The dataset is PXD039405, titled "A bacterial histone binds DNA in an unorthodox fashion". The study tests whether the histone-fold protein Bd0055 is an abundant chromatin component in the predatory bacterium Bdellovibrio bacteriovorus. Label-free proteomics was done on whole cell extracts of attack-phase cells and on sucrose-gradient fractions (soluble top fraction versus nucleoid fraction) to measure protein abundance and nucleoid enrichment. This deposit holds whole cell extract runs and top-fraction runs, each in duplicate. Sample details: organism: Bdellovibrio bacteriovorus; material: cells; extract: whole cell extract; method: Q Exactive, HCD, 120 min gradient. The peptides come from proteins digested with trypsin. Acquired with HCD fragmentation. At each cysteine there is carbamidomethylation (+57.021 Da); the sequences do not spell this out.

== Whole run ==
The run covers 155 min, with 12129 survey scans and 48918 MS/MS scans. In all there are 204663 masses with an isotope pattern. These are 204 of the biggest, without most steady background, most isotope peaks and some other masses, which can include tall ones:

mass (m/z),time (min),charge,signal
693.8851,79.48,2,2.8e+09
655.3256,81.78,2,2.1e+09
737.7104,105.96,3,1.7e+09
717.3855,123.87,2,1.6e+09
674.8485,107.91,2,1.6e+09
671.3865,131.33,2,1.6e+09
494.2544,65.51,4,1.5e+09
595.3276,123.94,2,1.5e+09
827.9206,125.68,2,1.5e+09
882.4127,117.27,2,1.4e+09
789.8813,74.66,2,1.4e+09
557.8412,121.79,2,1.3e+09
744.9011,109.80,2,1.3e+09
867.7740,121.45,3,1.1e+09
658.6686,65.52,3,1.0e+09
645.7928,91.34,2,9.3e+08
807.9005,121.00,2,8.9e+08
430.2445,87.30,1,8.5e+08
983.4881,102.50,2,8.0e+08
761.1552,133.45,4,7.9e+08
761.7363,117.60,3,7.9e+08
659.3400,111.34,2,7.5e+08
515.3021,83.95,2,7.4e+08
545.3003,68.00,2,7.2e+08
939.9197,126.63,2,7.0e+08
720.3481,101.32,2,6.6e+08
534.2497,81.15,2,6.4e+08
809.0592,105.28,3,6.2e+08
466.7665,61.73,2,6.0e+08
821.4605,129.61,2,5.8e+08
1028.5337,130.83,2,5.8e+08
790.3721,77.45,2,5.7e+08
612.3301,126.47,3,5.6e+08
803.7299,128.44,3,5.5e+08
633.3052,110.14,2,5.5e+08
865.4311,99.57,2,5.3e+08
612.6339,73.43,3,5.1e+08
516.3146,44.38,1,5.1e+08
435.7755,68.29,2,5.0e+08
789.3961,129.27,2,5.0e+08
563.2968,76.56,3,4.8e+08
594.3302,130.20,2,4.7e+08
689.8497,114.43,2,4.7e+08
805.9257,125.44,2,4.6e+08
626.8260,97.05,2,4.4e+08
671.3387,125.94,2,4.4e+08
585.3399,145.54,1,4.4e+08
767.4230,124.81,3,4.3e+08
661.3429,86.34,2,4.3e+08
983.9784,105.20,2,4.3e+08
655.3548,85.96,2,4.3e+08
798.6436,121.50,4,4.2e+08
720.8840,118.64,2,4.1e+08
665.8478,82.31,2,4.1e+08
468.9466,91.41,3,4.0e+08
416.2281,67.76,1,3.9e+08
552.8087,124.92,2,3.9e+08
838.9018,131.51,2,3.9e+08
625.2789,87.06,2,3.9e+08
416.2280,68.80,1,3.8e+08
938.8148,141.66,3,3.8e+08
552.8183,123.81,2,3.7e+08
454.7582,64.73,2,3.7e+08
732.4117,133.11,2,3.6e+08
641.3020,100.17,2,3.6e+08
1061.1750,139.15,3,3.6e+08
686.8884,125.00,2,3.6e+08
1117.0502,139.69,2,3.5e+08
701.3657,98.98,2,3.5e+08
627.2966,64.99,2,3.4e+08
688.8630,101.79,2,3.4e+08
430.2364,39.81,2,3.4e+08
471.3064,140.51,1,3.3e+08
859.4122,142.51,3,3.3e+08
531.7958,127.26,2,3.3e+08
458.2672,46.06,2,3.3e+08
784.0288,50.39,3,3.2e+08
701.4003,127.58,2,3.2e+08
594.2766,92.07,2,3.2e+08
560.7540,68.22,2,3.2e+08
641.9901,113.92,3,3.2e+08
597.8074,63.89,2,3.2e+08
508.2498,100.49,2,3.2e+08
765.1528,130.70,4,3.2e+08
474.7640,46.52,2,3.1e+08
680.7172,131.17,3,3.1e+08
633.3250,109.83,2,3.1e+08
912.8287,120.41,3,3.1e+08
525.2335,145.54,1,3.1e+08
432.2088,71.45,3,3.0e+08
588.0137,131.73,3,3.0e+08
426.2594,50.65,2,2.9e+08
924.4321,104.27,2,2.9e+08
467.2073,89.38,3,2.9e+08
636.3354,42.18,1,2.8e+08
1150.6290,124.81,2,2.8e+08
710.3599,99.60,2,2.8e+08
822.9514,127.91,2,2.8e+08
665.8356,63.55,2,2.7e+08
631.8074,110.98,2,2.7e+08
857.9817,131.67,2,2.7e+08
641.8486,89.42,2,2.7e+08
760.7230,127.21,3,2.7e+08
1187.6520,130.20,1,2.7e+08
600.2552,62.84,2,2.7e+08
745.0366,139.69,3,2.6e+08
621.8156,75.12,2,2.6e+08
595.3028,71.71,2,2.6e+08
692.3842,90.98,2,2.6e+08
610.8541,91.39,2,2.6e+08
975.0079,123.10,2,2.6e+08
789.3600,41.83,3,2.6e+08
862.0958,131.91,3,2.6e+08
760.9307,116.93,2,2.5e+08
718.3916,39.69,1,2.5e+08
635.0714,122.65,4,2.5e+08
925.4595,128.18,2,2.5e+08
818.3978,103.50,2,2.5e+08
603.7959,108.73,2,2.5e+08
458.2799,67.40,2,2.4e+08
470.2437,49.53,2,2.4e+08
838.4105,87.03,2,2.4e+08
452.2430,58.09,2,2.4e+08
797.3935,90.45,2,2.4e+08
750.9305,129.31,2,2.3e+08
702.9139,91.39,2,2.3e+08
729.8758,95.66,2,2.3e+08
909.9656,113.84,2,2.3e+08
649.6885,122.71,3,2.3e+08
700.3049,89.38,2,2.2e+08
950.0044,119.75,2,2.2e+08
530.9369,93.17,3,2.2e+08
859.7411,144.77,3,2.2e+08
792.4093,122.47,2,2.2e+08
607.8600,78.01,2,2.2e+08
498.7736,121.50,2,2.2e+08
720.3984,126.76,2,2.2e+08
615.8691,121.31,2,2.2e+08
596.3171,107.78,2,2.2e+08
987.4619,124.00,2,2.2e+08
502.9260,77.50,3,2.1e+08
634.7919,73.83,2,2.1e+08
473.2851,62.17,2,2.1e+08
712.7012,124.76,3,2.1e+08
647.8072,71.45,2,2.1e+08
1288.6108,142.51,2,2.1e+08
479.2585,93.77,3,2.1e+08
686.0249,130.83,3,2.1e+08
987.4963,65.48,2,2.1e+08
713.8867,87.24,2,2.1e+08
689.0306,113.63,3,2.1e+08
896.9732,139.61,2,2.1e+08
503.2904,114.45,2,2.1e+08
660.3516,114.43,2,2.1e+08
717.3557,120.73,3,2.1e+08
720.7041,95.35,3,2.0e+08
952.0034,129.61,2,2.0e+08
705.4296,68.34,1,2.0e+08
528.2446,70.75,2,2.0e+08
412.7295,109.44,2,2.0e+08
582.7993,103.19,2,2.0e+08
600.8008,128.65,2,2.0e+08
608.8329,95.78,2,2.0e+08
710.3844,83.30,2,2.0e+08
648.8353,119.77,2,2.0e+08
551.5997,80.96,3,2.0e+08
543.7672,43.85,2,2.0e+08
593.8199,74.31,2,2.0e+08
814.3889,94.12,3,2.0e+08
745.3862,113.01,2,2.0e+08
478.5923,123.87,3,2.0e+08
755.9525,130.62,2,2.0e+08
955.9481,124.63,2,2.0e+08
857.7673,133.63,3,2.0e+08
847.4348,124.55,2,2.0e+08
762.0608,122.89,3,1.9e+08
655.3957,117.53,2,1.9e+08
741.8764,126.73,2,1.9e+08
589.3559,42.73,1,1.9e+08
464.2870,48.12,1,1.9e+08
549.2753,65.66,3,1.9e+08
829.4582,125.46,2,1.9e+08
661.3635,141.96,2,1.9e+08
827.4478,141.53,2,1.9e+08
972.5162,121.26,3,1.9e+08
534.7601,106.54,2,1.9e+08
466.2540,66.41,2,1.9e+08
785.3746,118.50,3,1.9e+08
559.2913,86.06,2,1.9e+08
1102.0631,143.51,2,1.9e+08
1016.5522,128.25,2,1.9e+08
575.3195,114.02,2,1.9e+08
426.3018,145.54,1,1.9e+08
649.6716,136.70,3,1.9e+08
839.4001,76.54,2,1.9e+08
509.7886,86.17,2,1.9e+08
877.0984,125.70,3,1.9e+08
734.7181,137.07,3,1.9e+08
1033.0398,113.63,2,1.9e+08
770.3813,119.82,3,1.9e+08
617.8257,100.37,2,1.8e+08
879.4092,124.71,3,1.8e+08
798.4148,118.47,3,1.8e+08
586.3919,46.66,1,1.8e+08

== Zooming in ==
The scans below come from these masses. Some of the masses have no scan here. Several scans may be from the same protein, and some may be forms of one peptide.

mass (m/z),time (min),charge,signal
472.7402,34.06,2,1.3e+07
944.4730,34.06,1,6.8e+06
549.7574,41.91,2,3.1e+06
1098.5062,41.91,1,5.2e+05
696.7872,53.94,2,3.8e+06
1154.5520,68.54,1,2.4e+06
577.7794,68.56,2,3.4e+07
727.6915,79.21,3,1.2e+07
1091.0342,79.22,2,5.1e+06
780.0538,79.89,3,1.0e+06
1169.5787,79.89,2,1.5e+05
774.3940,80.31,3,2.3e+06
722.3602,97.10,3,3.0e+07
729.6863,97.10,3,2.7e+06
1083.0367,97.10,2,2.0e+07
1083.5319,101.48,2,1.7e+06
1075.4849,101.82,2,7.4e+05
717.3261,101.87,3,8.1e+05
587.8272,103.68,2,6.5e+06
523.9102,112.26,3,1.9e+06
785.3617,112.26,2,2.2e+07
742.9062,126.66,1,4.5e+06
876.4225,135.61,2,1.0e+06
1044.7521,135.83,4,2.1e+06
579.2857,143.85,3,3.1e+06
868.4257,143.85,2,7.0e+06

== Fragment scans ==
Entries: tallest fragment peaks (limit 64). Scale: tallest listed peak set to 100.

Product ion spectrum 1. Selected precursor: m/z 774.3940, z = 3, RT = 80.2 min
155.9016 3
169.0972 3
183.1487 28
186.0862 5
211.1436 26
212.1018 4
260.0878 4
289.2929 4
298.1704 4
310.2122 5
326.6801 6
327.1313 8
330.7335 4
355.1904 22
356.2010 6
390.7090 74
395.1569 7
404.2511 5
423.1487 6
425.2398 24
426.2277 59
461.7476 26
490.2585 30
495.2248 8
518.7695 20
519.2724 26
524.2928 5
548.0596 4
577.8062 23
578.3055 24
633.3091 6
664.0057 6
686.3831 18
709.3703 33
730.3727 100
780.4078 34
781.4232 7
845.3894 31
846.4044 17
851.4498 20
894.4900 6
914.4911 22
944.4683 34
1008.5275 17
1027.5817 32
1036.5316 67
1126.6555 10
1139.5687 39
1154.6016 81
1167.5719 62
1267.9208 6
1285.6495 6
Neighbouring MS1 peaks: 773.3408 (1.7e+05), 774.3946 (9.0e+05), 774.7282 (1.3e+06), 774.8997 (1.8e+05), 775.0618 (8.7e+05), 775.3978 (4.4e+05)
Peptide: RGAAPAAGGAAAGGMPLVDPNDSVAK
Match probability: 0.99
Protein: High-potential iron-sulfur protein (Bd1802, Q6MM43)
Ion assignments: internal AP = 169.0972, internal PL-CO = 183.1487, internal AGG = 186.0862, internal PL = 211.1436, internal PN = 212.1018, b7²⁺ = 298.1704, internal PLV = 310.2122, b8²⁺ = 326.6801, internal DPN = 327.1313, b9²⁺ = 355.1904, b4 = 356.2010, b10²⁺ = 390.7090, y4 = 404.2511, internal PLVD = 425.2398, b11²⁺ = 426.2277, b12²⁺ = 461.7476, b13²⁺ = 490.2585, b14²⁺ = 518.7695, y5 = 519.2724, b6 = 524.2928, y11²⁺ = 577.8062, b7-NH3 = 578.3055, y6 = 633.3091, b9 = 709.3703, y7 = 730.3727, b10 = 780.4078, y8 = 845.3894, b11 = 851.4498, y9 = 944.4683, a14 = 1008.5275, b14 = 1036.5316, a15 = 1139.5687, y11 = 1154.6016, b15 = 1167.5719, y12 = 1285.6495

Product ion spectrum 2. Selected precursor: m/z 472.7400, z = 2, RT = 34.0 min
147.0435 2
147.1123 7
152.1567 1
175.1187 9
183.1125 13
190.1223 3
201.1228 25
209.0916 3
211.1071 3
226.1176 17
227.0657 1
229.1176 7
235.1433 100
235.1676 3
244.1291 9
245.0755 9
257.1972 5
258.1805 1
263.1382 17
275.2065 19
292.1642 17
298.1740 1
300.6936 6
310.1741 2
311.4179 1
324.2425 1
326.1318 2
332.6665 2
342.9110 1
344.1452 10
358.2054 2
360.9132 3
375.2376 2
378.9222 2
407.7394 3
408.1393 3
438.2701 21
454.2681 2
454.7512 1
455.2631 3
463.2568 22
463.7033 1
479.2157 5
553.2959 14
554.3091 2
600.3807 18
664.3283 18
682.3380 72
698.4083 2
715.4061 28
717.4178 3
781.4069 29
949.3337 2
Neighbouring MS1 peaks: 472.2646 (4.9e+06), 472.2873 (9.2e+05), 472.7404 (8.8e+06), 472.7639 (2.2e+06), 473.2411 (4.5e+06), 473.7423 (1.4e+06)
Peptide: YVEDYKK
Match probability: 0.99
Protein: High-potential iron-sulfur protein (Bd1802, Q6MM43)
Ion assignments: y1 = 147.1123, internal VE-CO = 201.1228, internal VE-H2O = 211.1071, internal ED-H2O = 227.0657, internal VE = 229.1176, a2 = 235.1433, internal ED = 245.0755, y2-H2O = 257.1972, y2-NH3 = 258.1805, b2 = 263.1382, y2 = 275.2065, internal YK = 292.1642, internal VED-H2O = 326.1318, y5-H2O²⁺ = 332.6665, internal VED = 344.1452, internal EDY = 408.1393, y3 = 438.2701, y4 = 553.2959, y5-H2O = 664.3283, y5 = 682.3380, y6 = 781.4069

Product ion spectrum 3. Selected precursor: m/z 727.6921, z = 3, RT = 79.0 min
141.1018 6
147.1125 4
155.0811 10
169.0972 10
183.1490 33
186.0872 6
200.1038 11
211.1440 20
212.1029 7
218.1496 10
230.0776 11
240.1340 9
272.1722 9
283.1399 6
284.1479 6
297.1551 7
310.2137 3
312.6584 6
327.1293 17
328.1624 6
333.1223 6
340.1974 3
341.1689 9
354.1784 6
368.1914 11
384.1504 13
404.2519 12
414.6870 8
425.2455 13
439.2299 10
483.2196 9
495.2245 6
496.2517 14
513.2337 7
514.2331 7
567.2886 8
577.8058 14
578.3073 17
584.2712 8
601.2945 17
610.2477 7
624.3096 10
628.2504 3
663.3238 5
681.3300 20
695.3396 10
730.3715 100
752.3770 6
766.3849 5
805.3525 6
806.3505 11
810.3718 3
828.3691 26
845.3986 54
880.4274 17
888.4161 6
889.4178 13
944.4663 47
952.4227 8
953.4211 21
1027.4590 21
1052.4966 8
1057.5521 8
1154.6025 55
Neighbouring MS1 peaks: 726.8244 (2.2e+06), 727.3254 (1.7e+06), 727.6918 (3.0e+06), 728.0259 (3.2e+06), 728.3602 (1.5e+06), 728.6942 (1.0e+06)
Against scan 1, this peptide measures about 140.11 Da lighter. Recurring here: scan 1's y4, y7, y8, y9, y11 and y11²⁺. Moved by the same mass: scan 1's b15 to 1027.4590 (b14 here).
Peptide: GAAPAAGGAAAGGM[Oxidation]PLVDPNDSVAK
Match probability: 0.99
Protein: High-potential iron-sulfur protein (Bd1802, Q6MM43)
Ion assignments: internal AP-CO = 141.1018, y1 = 147.1125, internal AP = 169.0972, internal PL-CO = 183.1490, internal AGG = 186.0872, b3 = 200.1038, internal PL = 211.1440, internal PN = 212.1029, y2 = 218.1496, internal ND = 230.0776, internal AAP = 240.1340, b4 = 297.1551, internal PLV = 310.2137, internal DPN = 327.1293, internal AGGM[Oxidation] = 333.1223, a5 = 340.1974, internal PAAGG = 354.1784, b5 = 368.1914, y4 = 404.2519, y8-NH3²⁺ = 414.6870, b6 = 439.2299, b7 = 496.2517, y11²⁺ = 577.8058, y11²⁺+i = 578.3073, b9 = 624.3096, b10 = 695.3396, y7 = 730.3715, b11 = 766.3849, y8-NH3 = 828.3691, y8 = 845.3986, b13 = 880.4274, y9 = 944.4663, b14 = 1027.4590, y10 = 1057.5521, y11 = 1154.6025

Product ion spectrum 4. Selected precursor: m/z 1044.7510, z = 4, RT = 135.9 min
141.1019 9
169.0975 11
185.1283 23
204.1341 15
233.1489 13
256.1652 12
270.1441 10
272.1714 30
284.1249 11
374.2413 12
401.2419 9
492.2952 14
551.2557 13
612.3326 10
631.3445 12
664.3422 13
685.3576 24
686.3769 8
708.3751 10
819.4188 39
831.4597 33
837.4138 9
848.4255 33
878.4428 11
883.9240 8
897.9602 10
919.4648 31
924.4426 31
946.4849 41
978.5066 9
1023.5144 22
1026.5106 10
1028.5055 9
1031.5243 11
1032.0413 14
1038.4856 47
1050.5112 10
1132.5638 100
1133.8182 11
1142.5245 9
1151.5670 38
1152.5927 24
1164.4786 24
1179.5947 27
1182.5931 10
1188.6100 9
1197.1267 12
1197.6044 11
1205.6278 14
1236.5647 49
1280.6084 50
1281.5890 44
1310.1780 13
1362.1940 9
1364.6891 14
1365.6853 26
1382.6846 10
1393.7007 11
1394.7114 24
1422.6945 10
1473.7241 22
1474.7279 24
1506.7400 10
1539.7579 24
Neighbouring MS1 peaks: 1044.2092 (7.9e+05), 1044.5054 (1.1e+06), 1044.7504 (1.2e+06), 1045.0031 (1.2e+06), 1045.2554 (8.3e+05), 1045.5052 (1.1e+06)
Peptide: ANDTGEEYNGLPALATDENRLDATAVGGNIWDSLEQGLGK isolated at M+1
Match probability: 0.50
Protein: Uncharacterized protein (Bd0739, Q6MPV1), if the peptide is right
Ion assignments: y2 = 204.1341, internal ALA = 256.1652, y4 = 374.2413, y6 = 631.3445, y8 = 831.4597, y9 = 946.4849, y10 = 1132.5638, b11 = 1164.4786, y26²⁺ = 1365.6853, y14 = 1473.7241, y14+i = 1474.7279

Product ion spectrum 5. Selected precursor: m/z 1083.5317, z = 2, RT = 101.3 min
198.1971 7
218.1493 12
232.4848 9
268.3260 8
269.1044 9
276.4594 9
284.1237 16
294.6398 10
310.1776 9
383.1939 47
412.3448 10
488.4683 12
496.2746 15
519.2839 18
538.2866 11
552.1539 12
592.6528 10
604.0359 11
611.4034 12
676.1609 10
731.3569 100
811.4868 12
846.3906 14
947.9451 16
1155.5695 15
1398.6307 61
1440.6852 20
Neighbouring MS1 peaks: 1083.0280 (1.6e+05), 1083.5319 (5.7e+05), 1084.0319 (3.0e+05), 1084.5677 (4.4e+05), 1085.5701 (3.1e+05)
Peptide: GAAPAAGGAAAGGMPLVDPN[Deamidated]DSVAK
Match probability: 0.60
Protein: High-potential iron-sulfur protein (Bd1802, Q6MM43), if the peptide is right
Ion assignments: y2 = 218.1493, y5 = 519.2839, y7 = 731.3569, y8 = 846.3906, y11 = 1155.5695

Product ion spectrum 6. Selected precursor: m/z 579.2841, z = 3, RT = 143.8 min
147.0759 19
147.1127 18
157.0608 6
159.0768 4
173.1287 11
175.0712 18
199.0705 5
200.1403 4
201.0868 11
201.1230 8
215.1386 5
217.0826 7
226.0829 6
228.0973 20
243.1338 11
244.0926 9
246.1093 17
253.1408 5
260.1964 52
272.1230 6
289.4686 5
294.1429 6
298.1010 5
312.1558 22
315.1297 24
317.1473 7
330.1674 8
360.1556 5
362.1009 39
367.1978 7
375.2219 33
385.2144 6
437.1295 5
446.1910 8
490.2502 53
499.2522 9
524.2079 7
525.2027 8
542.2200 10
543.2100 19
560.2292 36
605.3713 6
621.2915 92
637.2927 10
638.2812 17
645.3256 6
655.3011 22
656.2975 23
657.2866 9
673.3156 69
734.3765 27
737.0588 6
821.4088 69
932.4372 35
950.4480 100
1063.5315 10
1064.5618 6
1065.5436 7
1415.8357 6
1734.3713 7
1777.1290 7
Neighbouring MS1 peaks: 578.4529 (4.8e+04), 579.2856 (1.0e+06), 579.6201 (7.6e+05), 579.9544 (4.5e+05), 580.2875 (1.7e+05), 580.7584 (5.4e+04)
Peptide: SSAAENLIESLMDDLK
Match probability: 0.99
Protein: Uncharacterized protein (Bd0739, Q6MPV1)
Ion assignments: a2 = 147.0759, y1 = 147.1127, b2-H2O = 157.0608, internal SA = 159.0768, internal SL-CO = 173.1287, b2 = 175.0712, internal ES-H2O = 199.0705, internal AE = 201.0868, internal SL = 201.1230, internal IE-CO = 215.1386, internal ES = 217.0826, internal EN-H2O = 226.0829, b3-H2O = 228.0973, internal IE = 243.1338, internal EN = 244.0926, b3 = 246.1093, y2 = 260.1964, internal AAE = 272.1230, internal IES-H2O = 312.1558, internal AEN = 315.1297, b4 = 317.1473, internal IES = 330.1674, internal LMD = 360.1556, internal MDD = 362.1009, y3 = 375.2219, b5 = 446.1910, y4 = 490.2502, b6-H2O = 542.2200, b6-NH3 = 543.2100, b6 = 560.2292, y5 = 621.2915, b7-H2O = 655.3011, b7 = 673.3156, y6 = 734.3765, y7 = 821.4088, y8-H2O = 932.4372, y8 = 950.4480, y9 = 1063.5315

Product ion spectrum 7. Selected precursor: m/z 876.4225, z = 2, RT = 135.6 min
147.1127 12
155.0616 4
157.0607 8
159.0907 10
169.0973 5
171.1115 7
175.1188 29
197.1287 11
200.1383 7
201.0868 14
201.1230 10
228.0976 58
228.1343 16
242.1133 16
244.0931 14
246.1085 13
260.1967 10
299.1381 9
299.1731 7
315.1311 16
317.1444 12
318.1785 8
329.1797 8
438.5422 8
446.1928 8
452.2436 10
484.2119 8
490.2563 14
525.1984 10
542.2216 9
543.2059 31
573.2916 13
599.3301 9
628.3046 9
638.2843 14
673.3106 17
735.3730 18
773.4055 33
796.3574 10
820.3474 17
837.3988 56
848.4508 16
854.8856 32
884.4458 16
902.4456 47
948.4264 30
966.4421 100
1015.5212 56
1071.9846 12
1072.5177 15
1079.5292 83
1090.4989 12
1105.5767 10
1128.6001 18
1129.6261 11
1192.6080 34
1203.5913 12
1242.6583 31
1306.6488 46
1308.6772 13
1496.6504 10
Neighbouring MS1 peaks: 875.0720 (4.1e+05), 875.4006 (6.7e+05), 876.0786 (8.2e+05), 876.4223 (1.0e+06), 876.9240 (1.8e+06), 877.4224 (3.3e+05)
Compared with scan 6, this peptide measures about 16.00 Da heavier. Recurring here: scan 6's b3, b4, b5, b7, y1, y2 and y4. Moved by the same mass: scan 6's y7 to 837.3988, y8 to 966.4421, y9 to 1079.5292.
Peptide: SSAAENLIESLM[Oxidation]DDLK
Match probability: 0.99
Protein: Uncharacterized protein (Bd0739, Q6MPV1)
Ion assignments: y1 = 147.1127, b2-H2O = 157.0607, internal NL-CO = 200.1383, internal AE = 201.0868, internal SL = 201.1230, b3-H2O = 228.0976, internal NL = 228.1343, internal EN = 244.0931, b3 = 246.1085, y2 = 260.1967, b4-H2O = 299.1381, internal AEN = 315.1311, b4 = 317.1444, b5 = 446.1928, y4 = 490.2563, b6-H2O = 542.2216, b6-NH3 = 543.2059, b7 = 673.3106, y7-CH4SO = 773.4055, y7 = 837.3988, y8-CH4SO = 902.4456, y8-H2O = 948.4264, y8 = 966.4421, y9 = 1079.5292, y10 = 1192.6080, y11-CH4SO = 1242.6583, y11 = 1306.6488

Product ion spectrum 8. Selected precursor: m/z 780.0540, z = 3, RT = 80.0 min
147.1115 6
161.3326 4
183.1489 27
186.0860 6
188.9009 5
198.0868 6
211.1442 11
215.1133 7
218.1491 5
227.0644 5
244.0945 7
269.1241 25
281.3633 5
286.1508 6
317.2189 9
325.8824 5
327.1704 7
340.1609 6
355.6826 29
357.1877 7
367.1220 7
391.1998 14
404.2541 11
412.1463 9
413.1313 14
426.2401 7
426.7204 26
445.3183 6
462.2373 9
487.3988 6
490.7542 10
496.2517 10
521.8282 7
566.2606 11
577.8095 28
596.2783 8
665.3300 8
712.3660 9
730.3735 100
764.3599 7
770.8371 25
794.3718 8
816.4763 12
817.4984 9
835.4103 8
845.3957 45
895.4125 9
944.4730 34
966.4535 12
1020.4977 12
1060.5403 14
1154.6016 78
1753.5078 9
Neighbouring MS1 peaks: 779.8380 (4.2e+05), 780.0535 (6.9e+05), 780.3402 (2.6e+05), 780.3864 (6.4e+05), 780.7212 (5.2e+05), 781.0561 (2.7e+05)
Compared with scan 1, this peptide measures about 16.98 Da heavier. Shared peaks include that scan's y4, y7, y8, y9, y11 and y11²⁺.
Peptide: R[Deamidated]GAAPAAGGAAAGGM[Oxidation]PLVDPNDSVAK
Match probability: 0.90
Protein: High-potential iron-sulfur protein (Bd1802, Q6MM43)
Ion assignments: y1 = 147.1115, internal PL-CO = 183.1489, internal AGG = 186.0860, b2-NH3 = 198.0868, internal PL = 211.1442, b2 = 215.1133, y2 = 218.1491, b3-NH3 = 269.1241, b3 = 286.1508, y3 = 317.2189, b8²⁺ = 327.1704, b4-NH3 = 340.1609, b9²⁺ = 355.6826, b4 = 357.1877, b10²⁺ = 391.1998, y4 = 404.2541, b11²⁺ = 426.7204, b12²⁺ = 462.2373, b13²⁺ = 490.7542, y11²⁺ = 577.8095, y7-H2O = 712.3660, y7 = 730.3735, b10-NH3 = 764.3599, b11-NH3 = 835.4103, y8 = 845.3957, y9 = 944.4730, b14-NH3 = 1020.4977, y11 = 1154.6016

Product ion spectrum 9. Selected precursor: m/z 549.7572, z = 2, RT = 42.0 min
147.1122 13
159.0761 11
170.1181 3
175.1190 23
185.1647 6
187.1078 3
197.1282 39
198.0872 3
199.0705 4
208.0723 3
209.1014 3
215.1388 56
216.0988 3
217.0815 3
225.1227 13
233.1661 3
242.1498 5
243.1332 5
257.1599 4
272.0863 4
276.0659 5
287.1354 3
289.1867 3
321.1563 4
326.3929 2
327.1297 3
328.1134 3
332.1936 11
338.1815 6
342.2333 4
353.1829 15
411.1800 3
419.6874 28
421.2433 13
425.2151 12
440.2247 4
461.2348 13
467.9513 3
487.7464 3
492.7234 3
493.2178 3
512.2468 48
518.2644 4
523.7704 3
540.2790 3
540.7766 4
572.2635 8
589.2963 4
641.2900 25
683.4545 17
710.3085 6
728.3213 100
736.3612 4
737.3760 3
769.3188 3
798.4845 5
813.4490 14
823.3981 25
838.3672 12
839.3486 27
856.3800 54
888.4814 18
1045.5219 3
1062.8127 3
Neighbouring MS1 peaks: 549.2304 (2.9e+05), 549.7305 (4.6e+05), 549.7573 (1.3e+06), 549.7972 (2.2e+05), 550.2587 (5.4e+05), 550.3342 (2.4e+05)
Peptide: EIQSESSYR
Match probability: 0.99
Protein: Uncharacterized protein (Bd0739, Q6MPV1)
Ion assignments: y1 = 175.1190, internal QS-H2O = 198.0872, internal SE-H2O = 199.0705, a2 = 215.1388, internal QS = 216.0988, internal SE = 217.0815, b2-H2O = 225.1227, internal IQ = 242.1498, b2 = 243.1332, y2-NH3 = 321.1563, y2 = 338.1815, b3-H2O = 353.1829, y7-H2O²⁺ = 419.6874, y3 = 425.2151, y4 = 512.2468, y5 = 641.2900, y6-H2O = 710.3085, y6 = 728.3213, y7-H2O = 838.3672, y7-NH3 = 839.3486, y7 = 856.3800

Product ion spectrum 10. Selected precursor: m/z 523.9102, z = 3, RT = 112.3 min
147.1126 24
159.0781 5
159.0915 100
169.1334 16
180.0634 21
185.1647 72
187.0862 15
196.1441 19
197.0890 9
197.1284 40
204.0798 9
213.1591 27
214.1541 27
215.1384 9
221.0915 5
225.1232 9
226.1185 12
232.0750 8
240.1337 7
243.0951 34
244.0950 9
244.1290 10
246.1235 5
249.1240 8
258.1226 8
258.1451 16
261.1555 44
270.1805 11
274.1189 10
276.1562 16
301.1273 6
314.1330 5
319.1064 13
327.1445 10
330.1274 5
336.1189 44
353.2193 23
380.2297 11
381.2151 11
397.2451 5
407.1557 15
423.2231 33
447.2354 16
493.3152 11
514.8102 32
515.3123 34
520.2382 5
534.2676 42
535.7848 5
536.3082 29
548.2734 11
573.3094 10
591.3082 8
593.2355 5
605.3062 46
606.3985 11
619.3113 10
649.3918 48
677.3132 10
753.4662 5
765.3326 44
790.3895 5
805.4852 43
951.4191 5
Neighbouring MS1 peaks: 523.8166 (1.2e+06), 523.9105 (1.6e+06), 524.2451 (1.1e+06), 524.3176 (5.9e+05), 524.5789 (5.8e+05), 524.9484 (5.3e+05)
Peptide: LVYGDAWCASWNK
Match probability: 0.99
Protein: High-potential iron-sulfur protein (Bd1802, Q6MM43)
Ion assignments: y1 = 147.1126, imm. W = 159.0915, a2 = 185.1647, b2 = 213.1591, internal GDA = 244.0950, y2-NH3 = 244.1290, y2 = 261.1555, internal CAS = 319.1064, internal YGD = 336.1189, internal YGDA = 407.1557, y3 = 447.2354, y4 = 534.2676, b5 = 548.2734, y5 = 605.3062, b6 = 619.3113, y6 = 765.3326, y7 = 951.4191
Another precursor seems to contribute: QLGVILFEK (2+), giving y2 = 276.1562, y3 = 423.2231, y4 = 536.3082, y5 = 649.3918, y7 = 805.4852

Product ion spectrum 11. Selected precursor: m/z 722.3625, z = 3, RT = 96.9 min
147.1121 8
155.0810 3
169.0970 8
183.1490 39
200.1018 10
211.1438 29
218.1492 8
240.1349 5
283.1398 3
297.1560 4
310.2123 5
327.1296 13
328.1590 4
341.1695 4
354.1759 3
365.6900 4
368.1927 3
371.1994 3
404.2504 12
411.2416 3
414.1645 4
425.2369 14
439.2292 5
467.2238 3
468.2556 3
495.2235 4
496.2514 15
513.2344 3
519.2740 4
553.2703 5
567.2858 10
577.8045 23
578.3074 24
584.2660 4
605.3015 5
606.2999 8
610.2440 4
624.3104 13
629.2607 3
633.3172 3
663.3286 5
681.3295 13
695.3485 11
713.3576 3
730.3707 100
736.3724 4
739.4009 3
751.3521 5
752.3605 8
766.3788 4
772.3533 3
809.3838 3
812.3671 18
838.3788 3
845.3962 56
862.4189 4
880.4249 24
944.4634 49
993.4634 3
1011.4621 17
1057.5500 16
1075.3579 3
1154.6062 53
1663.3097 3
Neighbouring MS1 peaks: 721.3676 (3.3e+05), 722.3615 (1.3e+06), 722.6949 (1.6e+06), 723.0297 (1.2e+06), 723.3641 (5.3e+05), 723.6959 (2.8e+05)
Compared with scan 3, this peptide measures about 15.99 Da lighter. Recurring here: scan 3's y2, y4, y7, y8, y9, y10, y11 and y11²⁺. Shifted by that mass: that scan's b14 to 1011.4621.
Peptide: GAAPAAGGAAAGGMPLVDPNDSVAK
Match probability: 0.99
Protein: High-potential iron-sulfur protein (Bd1802, Q6MM43)
Ion assignments: y1 = 147.1121, internal AP = 169.0970, internal PL-CO = 183.1490, b3 = 200.1018, internal PL = 211.1438, y2 = 218.1492, internal AAP = 240.1349, b4 = 297.1560, internal PLV = 310.2123, internal DPN = 327.1296, internal PAAGG = 354.1759, y7²⁺ = 365.6900, b5 = 368.1927, y4 = 404.2504, internal PLVD = 425.2369, b6 = 439.2292, a7 = 468.2556, b7 = 496.2514, y5 = 519.2740, b8 = 553.2703, y11²⁺ = 577.8045, y11²⁺+i = 578.3074, internal PNDSVA = 584.2660, b9-H2O = 606.2999, b9 = 624.3104, y6 = 633.3172, y13-NH3²⁺ = 663.3286, b10 = 695.3485, y7 = 730.3707, b11 = 766.3788, y8 = 845.3962, b13-H2O = 862.4189, b13 = 880.4249, y9 = 944.4634, b14-H2O = 993.4634, b14 = 1011.4621, y10 = 1057.5500, y11 = 1154.6062

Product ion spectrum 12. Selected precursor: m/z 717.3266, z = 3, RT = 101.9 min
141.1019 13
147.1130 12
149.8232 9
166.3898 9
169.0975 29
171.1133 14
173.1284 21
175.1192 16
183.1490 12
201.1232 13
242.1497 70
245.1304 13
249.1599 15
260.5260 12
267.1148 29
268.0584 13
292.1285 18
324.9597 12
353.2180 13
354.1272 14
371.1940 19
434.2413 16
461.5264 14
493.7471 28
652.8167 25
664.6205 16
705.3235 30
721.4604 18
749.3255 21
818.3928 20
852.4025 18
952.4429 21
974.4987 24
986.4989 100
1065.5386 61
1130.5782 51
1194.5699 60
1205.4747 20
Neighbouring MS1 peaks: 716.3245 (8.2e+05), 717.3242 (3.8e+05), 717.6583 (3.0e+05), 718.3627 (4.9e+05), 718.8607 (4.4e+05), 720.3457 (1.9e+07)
Peptide: ANDTGEEYNGLPALATDENR
Match probability: 0.90
Protein: Uncharacterized protein (Bd0739, Q6MPV1)
Ion assignments: y1 = 175.1192, y4²⁺ = 267.1148, internal PALA = 353.2180, y9²⁺ = 493.7471, y6 = 705.3235, y7 = 818.3928, y9 = 986.4989

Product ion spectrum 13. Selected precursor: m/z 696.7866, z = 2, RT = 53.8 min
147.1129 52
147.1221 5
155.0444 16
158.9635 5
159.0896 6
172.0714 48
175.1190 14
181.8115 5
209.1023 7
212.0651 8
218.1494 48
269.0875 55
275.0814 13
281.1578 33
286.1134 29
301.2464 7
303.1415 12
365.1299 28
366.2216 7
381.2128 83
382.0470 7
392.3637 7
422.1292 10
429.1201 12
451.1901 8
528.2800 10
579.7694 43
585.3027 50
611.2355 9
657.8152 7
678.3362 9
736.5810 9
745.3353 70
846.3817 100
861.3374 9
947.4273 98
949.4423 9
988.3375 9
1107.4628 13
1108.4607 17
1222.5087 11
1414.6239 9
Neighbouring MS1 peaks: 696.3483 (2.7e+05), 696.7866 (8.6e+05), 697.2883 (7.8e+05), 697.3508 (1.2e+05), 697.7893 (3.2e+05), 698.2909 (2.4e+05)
Peptide: GNNCTTCGFYAK
Match probability: 0.99
Protein: High-potential iron-sulfur protein (Bd1802, Q6MM43)
Ion assignments: y1 = 147.1129, b2-NH3 = 155.0444, b2 = 172.0714, y2 = 218.1494, b3-NH3 = 269.0875, internal NC = 275.0814, b3 = 286.1134, internal CGF = 365.1299, y3 = 381.2128, b4-NH3 = 429.1201, y4 = 528.2800, y5 = 585.3027, y6 = 745.3353, y7 = 846.3817, y8 = 947.4273, y9 = 1107.4628, y9+i = 1108.4607

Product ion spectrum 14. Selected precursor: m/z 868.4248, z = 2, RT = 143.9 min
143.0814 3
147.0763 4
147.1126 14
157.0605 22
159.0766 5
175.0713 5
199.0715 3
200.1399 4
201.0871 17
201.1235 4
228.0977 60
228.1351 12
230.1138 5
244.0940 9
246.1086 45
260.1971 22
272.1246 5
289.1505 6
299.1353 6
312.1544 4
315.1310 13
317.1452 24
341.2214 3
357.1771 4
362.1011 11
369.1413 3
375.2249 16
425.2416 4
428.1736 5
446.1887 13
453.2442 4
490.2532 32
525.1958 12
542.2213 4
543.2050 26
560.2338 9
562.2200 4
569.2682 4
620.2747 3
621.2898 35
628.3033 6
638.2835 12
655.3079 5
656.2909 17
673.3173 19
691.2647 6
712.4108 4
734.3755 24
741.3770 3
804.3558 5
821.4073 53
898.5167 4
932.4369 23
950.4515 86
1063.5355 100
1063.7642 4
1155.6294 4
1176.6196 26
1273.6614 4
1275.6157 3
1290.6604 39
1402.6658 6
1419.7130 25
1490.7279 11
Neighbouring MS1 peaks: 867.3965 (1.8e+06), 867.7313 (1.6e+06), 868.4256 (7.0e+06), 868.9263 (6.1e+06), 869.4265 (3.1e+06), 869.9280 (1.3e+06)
The same neutral mass as scan 6, at another charge and at about the same time. Shared peaks include scan 6's y2, y3, y4, y5, y6, y7, y8 and y9.
Peptide: SSAAENLIESLMDDLK
Match probability: 0.99
Protein: Uncharacterized protein (Bd0739, Q6MPV1)
Ion assignments: internal AA = 143.0814, a2 = 147.0763, y1 = 147.1126, b2-H2O = 157.0605, internal SA = 159.0766, b2 = 175.0713, internal NL-CO = 200.1399, internal AE = 201.0871, internal SL = 201.1235, b3-H2O = 228.0977, internal NL = 228.1351, internal SAA = 230.1138, internal EN = 244.0940, b3 = 246.1086, y2 = 260.1971, internal AAE = 272.1246, a4 = 289.1505, b4-H2O = 299.1353, internal AEN = 315.1310, b4 = 317.1452, internal NLI = 341.2214, internal ENL = 357.1771, internal MDD = 362.1011, y3 = 375.2249, b5-H2O = 428.1736, b5 = 446.1887, y4 = 490.2532, b6-H2O = 542.2213, b6-NH3 = 543.2050, b6 = 560.2338, y5 = 621.2898, b7-H2O = 655.3079, b7-NH3 = 656.2909, b7 = 673.3173, y6 = 734.3755, y7 = 821.4073, y8-H2O = 932.4369, y8 = 950.4515, y9 = 1063.5355, y10 = 1176.6196, y11 = 1290.6604, y12-NH3 = 1402.6658, y12 = 1419.7130

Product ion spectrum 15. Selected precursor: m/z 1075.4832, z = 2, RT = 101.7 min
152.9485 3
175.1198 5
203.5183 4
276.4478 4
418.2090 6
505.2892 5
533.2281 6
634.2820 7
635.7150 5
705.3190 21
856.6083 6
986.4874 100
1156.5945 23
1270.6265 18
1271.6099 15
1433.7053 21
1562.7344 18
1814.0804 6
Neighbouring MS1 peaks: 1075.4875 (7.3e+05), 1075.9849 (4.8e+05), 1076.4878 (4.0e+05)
The same neutral mass as scan 12, in a different charge state and at about the same time. Recurring here: that scan's y1, y6 and y9.
Peptide: ANDTGEEYNGLPALATDENR
Match probability: 0.99
Protein: Uncharacterized protein (Bd0739, Q6MPV1)
Ion assignments: y1 = 175.1198, y3 = 418.2090, y4 = 533.2281, y5 = 634.2820, y6 = 705.3190, y9 = 986.4874, y11 = 1156.5945, y12 = 1270.6265, y13 = 1433.7053, y14 = 1562.7344

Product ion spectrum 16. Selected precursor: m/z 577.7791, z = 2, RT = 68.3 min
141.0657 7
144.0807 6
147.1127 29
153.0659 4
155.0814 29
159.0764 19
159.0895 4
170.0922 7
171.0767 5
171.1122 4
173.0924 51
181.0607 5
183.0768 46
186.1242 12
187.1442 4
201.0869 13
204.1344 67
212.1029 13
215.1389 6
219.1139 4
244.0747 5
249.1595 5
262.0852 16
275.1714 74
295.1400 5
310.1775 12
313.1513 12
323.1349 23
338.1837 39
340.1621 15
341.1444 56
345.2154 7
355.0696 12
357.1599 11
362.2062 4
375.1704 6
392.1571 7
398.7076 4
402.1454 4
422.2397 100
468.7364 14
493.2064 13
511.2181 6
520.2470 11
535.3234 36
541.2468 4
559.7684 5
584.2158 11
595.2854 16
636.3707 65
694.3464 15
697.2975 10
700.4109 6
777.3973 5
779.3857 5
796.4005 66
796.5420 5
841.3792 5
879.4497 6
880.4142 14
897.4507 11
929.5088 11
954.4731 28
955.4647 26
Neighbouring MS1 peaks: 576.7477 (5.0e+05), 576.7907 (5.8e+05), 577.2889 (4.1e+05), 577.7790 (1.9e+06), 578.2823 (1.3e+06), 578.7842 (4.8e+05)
Peptide: EAGTCTIFAGK
Match probability: 0.99
Protein: High-potential iron-sulfur protein (Bd1802, Q6MM43)
Ion assignments: internal GT-H2O = 141.0657, y1 = 147.1127, internal GT = 159.0764, a2 = 173.0924, b2-H2O = 183.0768, y2-H2O = 186.1242, internal TI-CO = 187.1442, b2 = 201.0869, y2 = 204.1344, internal TI = 215.1389, internal FA = 219.1139, internal TC-H2O = 244.0747, internal TC = 262.0852, y3 = 275.1714, y6-NH3²⁺ = 310.1775, b4-H2O = 341.1444, internal CTI-H2O = 357.1599, internal TIF = 362.2062, internal CTI = 375.1704, y7²⁺ = 398.7076, y4 = 422.2397, y9-H2O²⁺ = 468.7364, y5 = 535.3234, y6 = 636.3707, y7 = 796.4005, y8 = 897.4507, y9 = 954.4731

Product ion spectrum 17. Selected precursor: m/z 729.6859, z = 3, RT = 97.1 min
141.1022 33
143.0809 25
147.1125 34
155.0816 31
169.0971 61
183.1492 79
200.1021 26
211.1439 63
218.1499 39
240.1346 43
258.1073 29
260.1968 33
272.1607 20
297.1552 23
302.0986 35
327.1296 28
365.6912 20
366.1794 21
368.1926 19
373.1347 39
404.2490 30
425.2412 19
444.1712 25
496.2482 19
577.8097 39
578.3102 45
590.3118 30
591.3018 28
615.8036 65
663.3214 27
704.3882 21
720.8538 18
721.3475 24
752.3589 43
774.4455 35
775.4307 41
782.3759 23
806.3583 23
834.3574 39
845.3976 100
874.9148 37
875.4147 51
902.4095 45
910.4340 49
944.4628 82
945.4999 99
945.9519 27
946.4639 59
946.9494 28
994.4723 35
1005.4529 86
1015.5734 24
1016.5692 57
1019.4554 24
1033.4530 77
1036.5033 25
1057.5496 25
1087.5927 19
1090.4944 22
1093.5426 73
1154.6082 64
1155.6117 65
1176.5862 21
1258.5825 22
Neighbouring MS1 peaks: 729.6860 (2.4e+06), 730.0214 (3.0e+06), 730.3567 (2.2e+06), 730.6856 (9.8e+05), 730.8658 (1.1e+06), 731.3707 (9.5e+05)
Peptide: no peptide assigned

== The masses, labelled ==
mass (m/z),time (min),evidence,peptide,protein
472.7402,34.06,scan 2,YVEDYKK,High-potential iron-sulfur protein (Q6MM43)
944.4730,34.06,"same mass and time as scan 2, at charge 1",YVEDYKK,High-potential iron-sulfur protein (Q6MM43)
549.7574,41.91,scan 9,EIQSESSYR,Uncharacterized protein (Q6MPV1)
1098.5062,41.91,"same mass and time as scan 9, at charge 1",EIQSESSYR,Uncharacterized protein (Q6MPV1)
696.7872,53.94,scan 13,GNNCTTCGFYAK,High-potential iron-sulfur protein (Q6MM43)
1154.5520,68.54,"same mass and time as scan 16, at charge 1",EAGTCTIFAGK,High-potential iron-sulfur protein (Q6MM43)
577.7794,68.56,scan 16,EAGTCTIFAGK,High-potential iron-sulfur protein (Q6MM43)
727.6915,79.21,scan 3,GAAPAAGGAAAGGM[Oxidation]PLVDPNDSVAK,High-potential iron-sulfur protein (Q6MM43)
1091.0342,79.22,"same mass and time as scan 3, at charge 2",GAAPAAGGAAAGGM[Oxidation]PLVDPNDSVAK,High-potential iron-sulfur protein (Q6MM43)
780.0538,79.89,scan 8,R[Deamidated]GAAPAAGGAAAGGM[Oxidation]PLVDPNDSVAK,High-potential iron-sulfur protein (Q6MM43)
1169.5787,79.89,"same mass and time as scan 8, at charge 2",R[Deamidated]GAAPAAGGAAAGGM[Oxidation]PLVDPNDSVAK,High-potential iron-sulfur protein (Q6MM43)
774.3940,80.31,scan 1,RGAAPAAGGAAAGGMPLVDPNDSVAK,High-potential iron-sulfur protein (Q6MM43)
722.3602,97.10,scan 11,GAAPAAGGAAAGGMPLVDPNDSVAK,High-potential iron-sulfur protein (Q6MM43)
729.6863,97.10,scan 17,no label,-
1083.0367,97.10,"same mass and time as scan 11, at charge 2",GAAPAAGGAAAGGMPLVDPNDSVAK,High-potential iron-sulfur protein (Q6MM43)
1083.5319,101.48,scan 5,GAAPAAGGAAAGGMPLVDPN[Deamidated]DSVAK (uncertain),"High-potential iron-sulfur protein (Q6MM43), if the peptide is right"
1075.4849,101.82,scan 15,ANDTGEEYNGLPALATDENR,Uncharacterized protein (Q6MPV1)
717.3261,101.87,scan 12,ANDTGEEYNGLPALATDENR,Uncharacterized protein (Q6MPV1)
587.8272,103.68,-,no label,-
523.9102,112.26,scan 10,LVYGDAWCASWNK,High-potential iron-sulfur protein (Q6MM43)
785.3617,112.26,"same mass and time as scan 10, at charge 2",LVYGDAWCASWNK,High-potential iron-sulfur protein (Q6MM43)
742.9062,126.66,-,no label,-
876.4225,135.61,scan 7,SSAAENLIESLM[Oxidation]DDLK,Uncharacterized protein (Q6MPV1)
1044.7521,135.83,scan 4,ANDTGEEYNGLPALATDENRLDATAVGGNIWDSLEQGLGK isolated at M+1 (uncertain),"Uncharacterized protein (Q6MPV1), if the peptide is right"
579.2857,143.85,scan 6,SSAAENLIESLMDDLK,Uncharacterized protein (Q6MPV1)
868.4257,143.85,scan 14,SSAAENLIESLMDDLK,Uncharacterized protein (Q6MPV1)

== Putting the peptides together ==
- Scans 1, 2, 3, 8, 10, 11, 13 and 16: 6 peptides of High-potential iron-sulfur protein (Bd1802, Q6MM43). These scans cover residues 38-63, 67-73, 79-90 and 98-121 of its 123 residues. Scan 5 may belong here too.
- Scans 6, 7, 9, 12, 14 and 15: 3 peptides of Uncharacterized protein (Bd0739, Q6MPV1). These scans cover residues 8-52 of its 448 residues. Scan 4 may belong here too.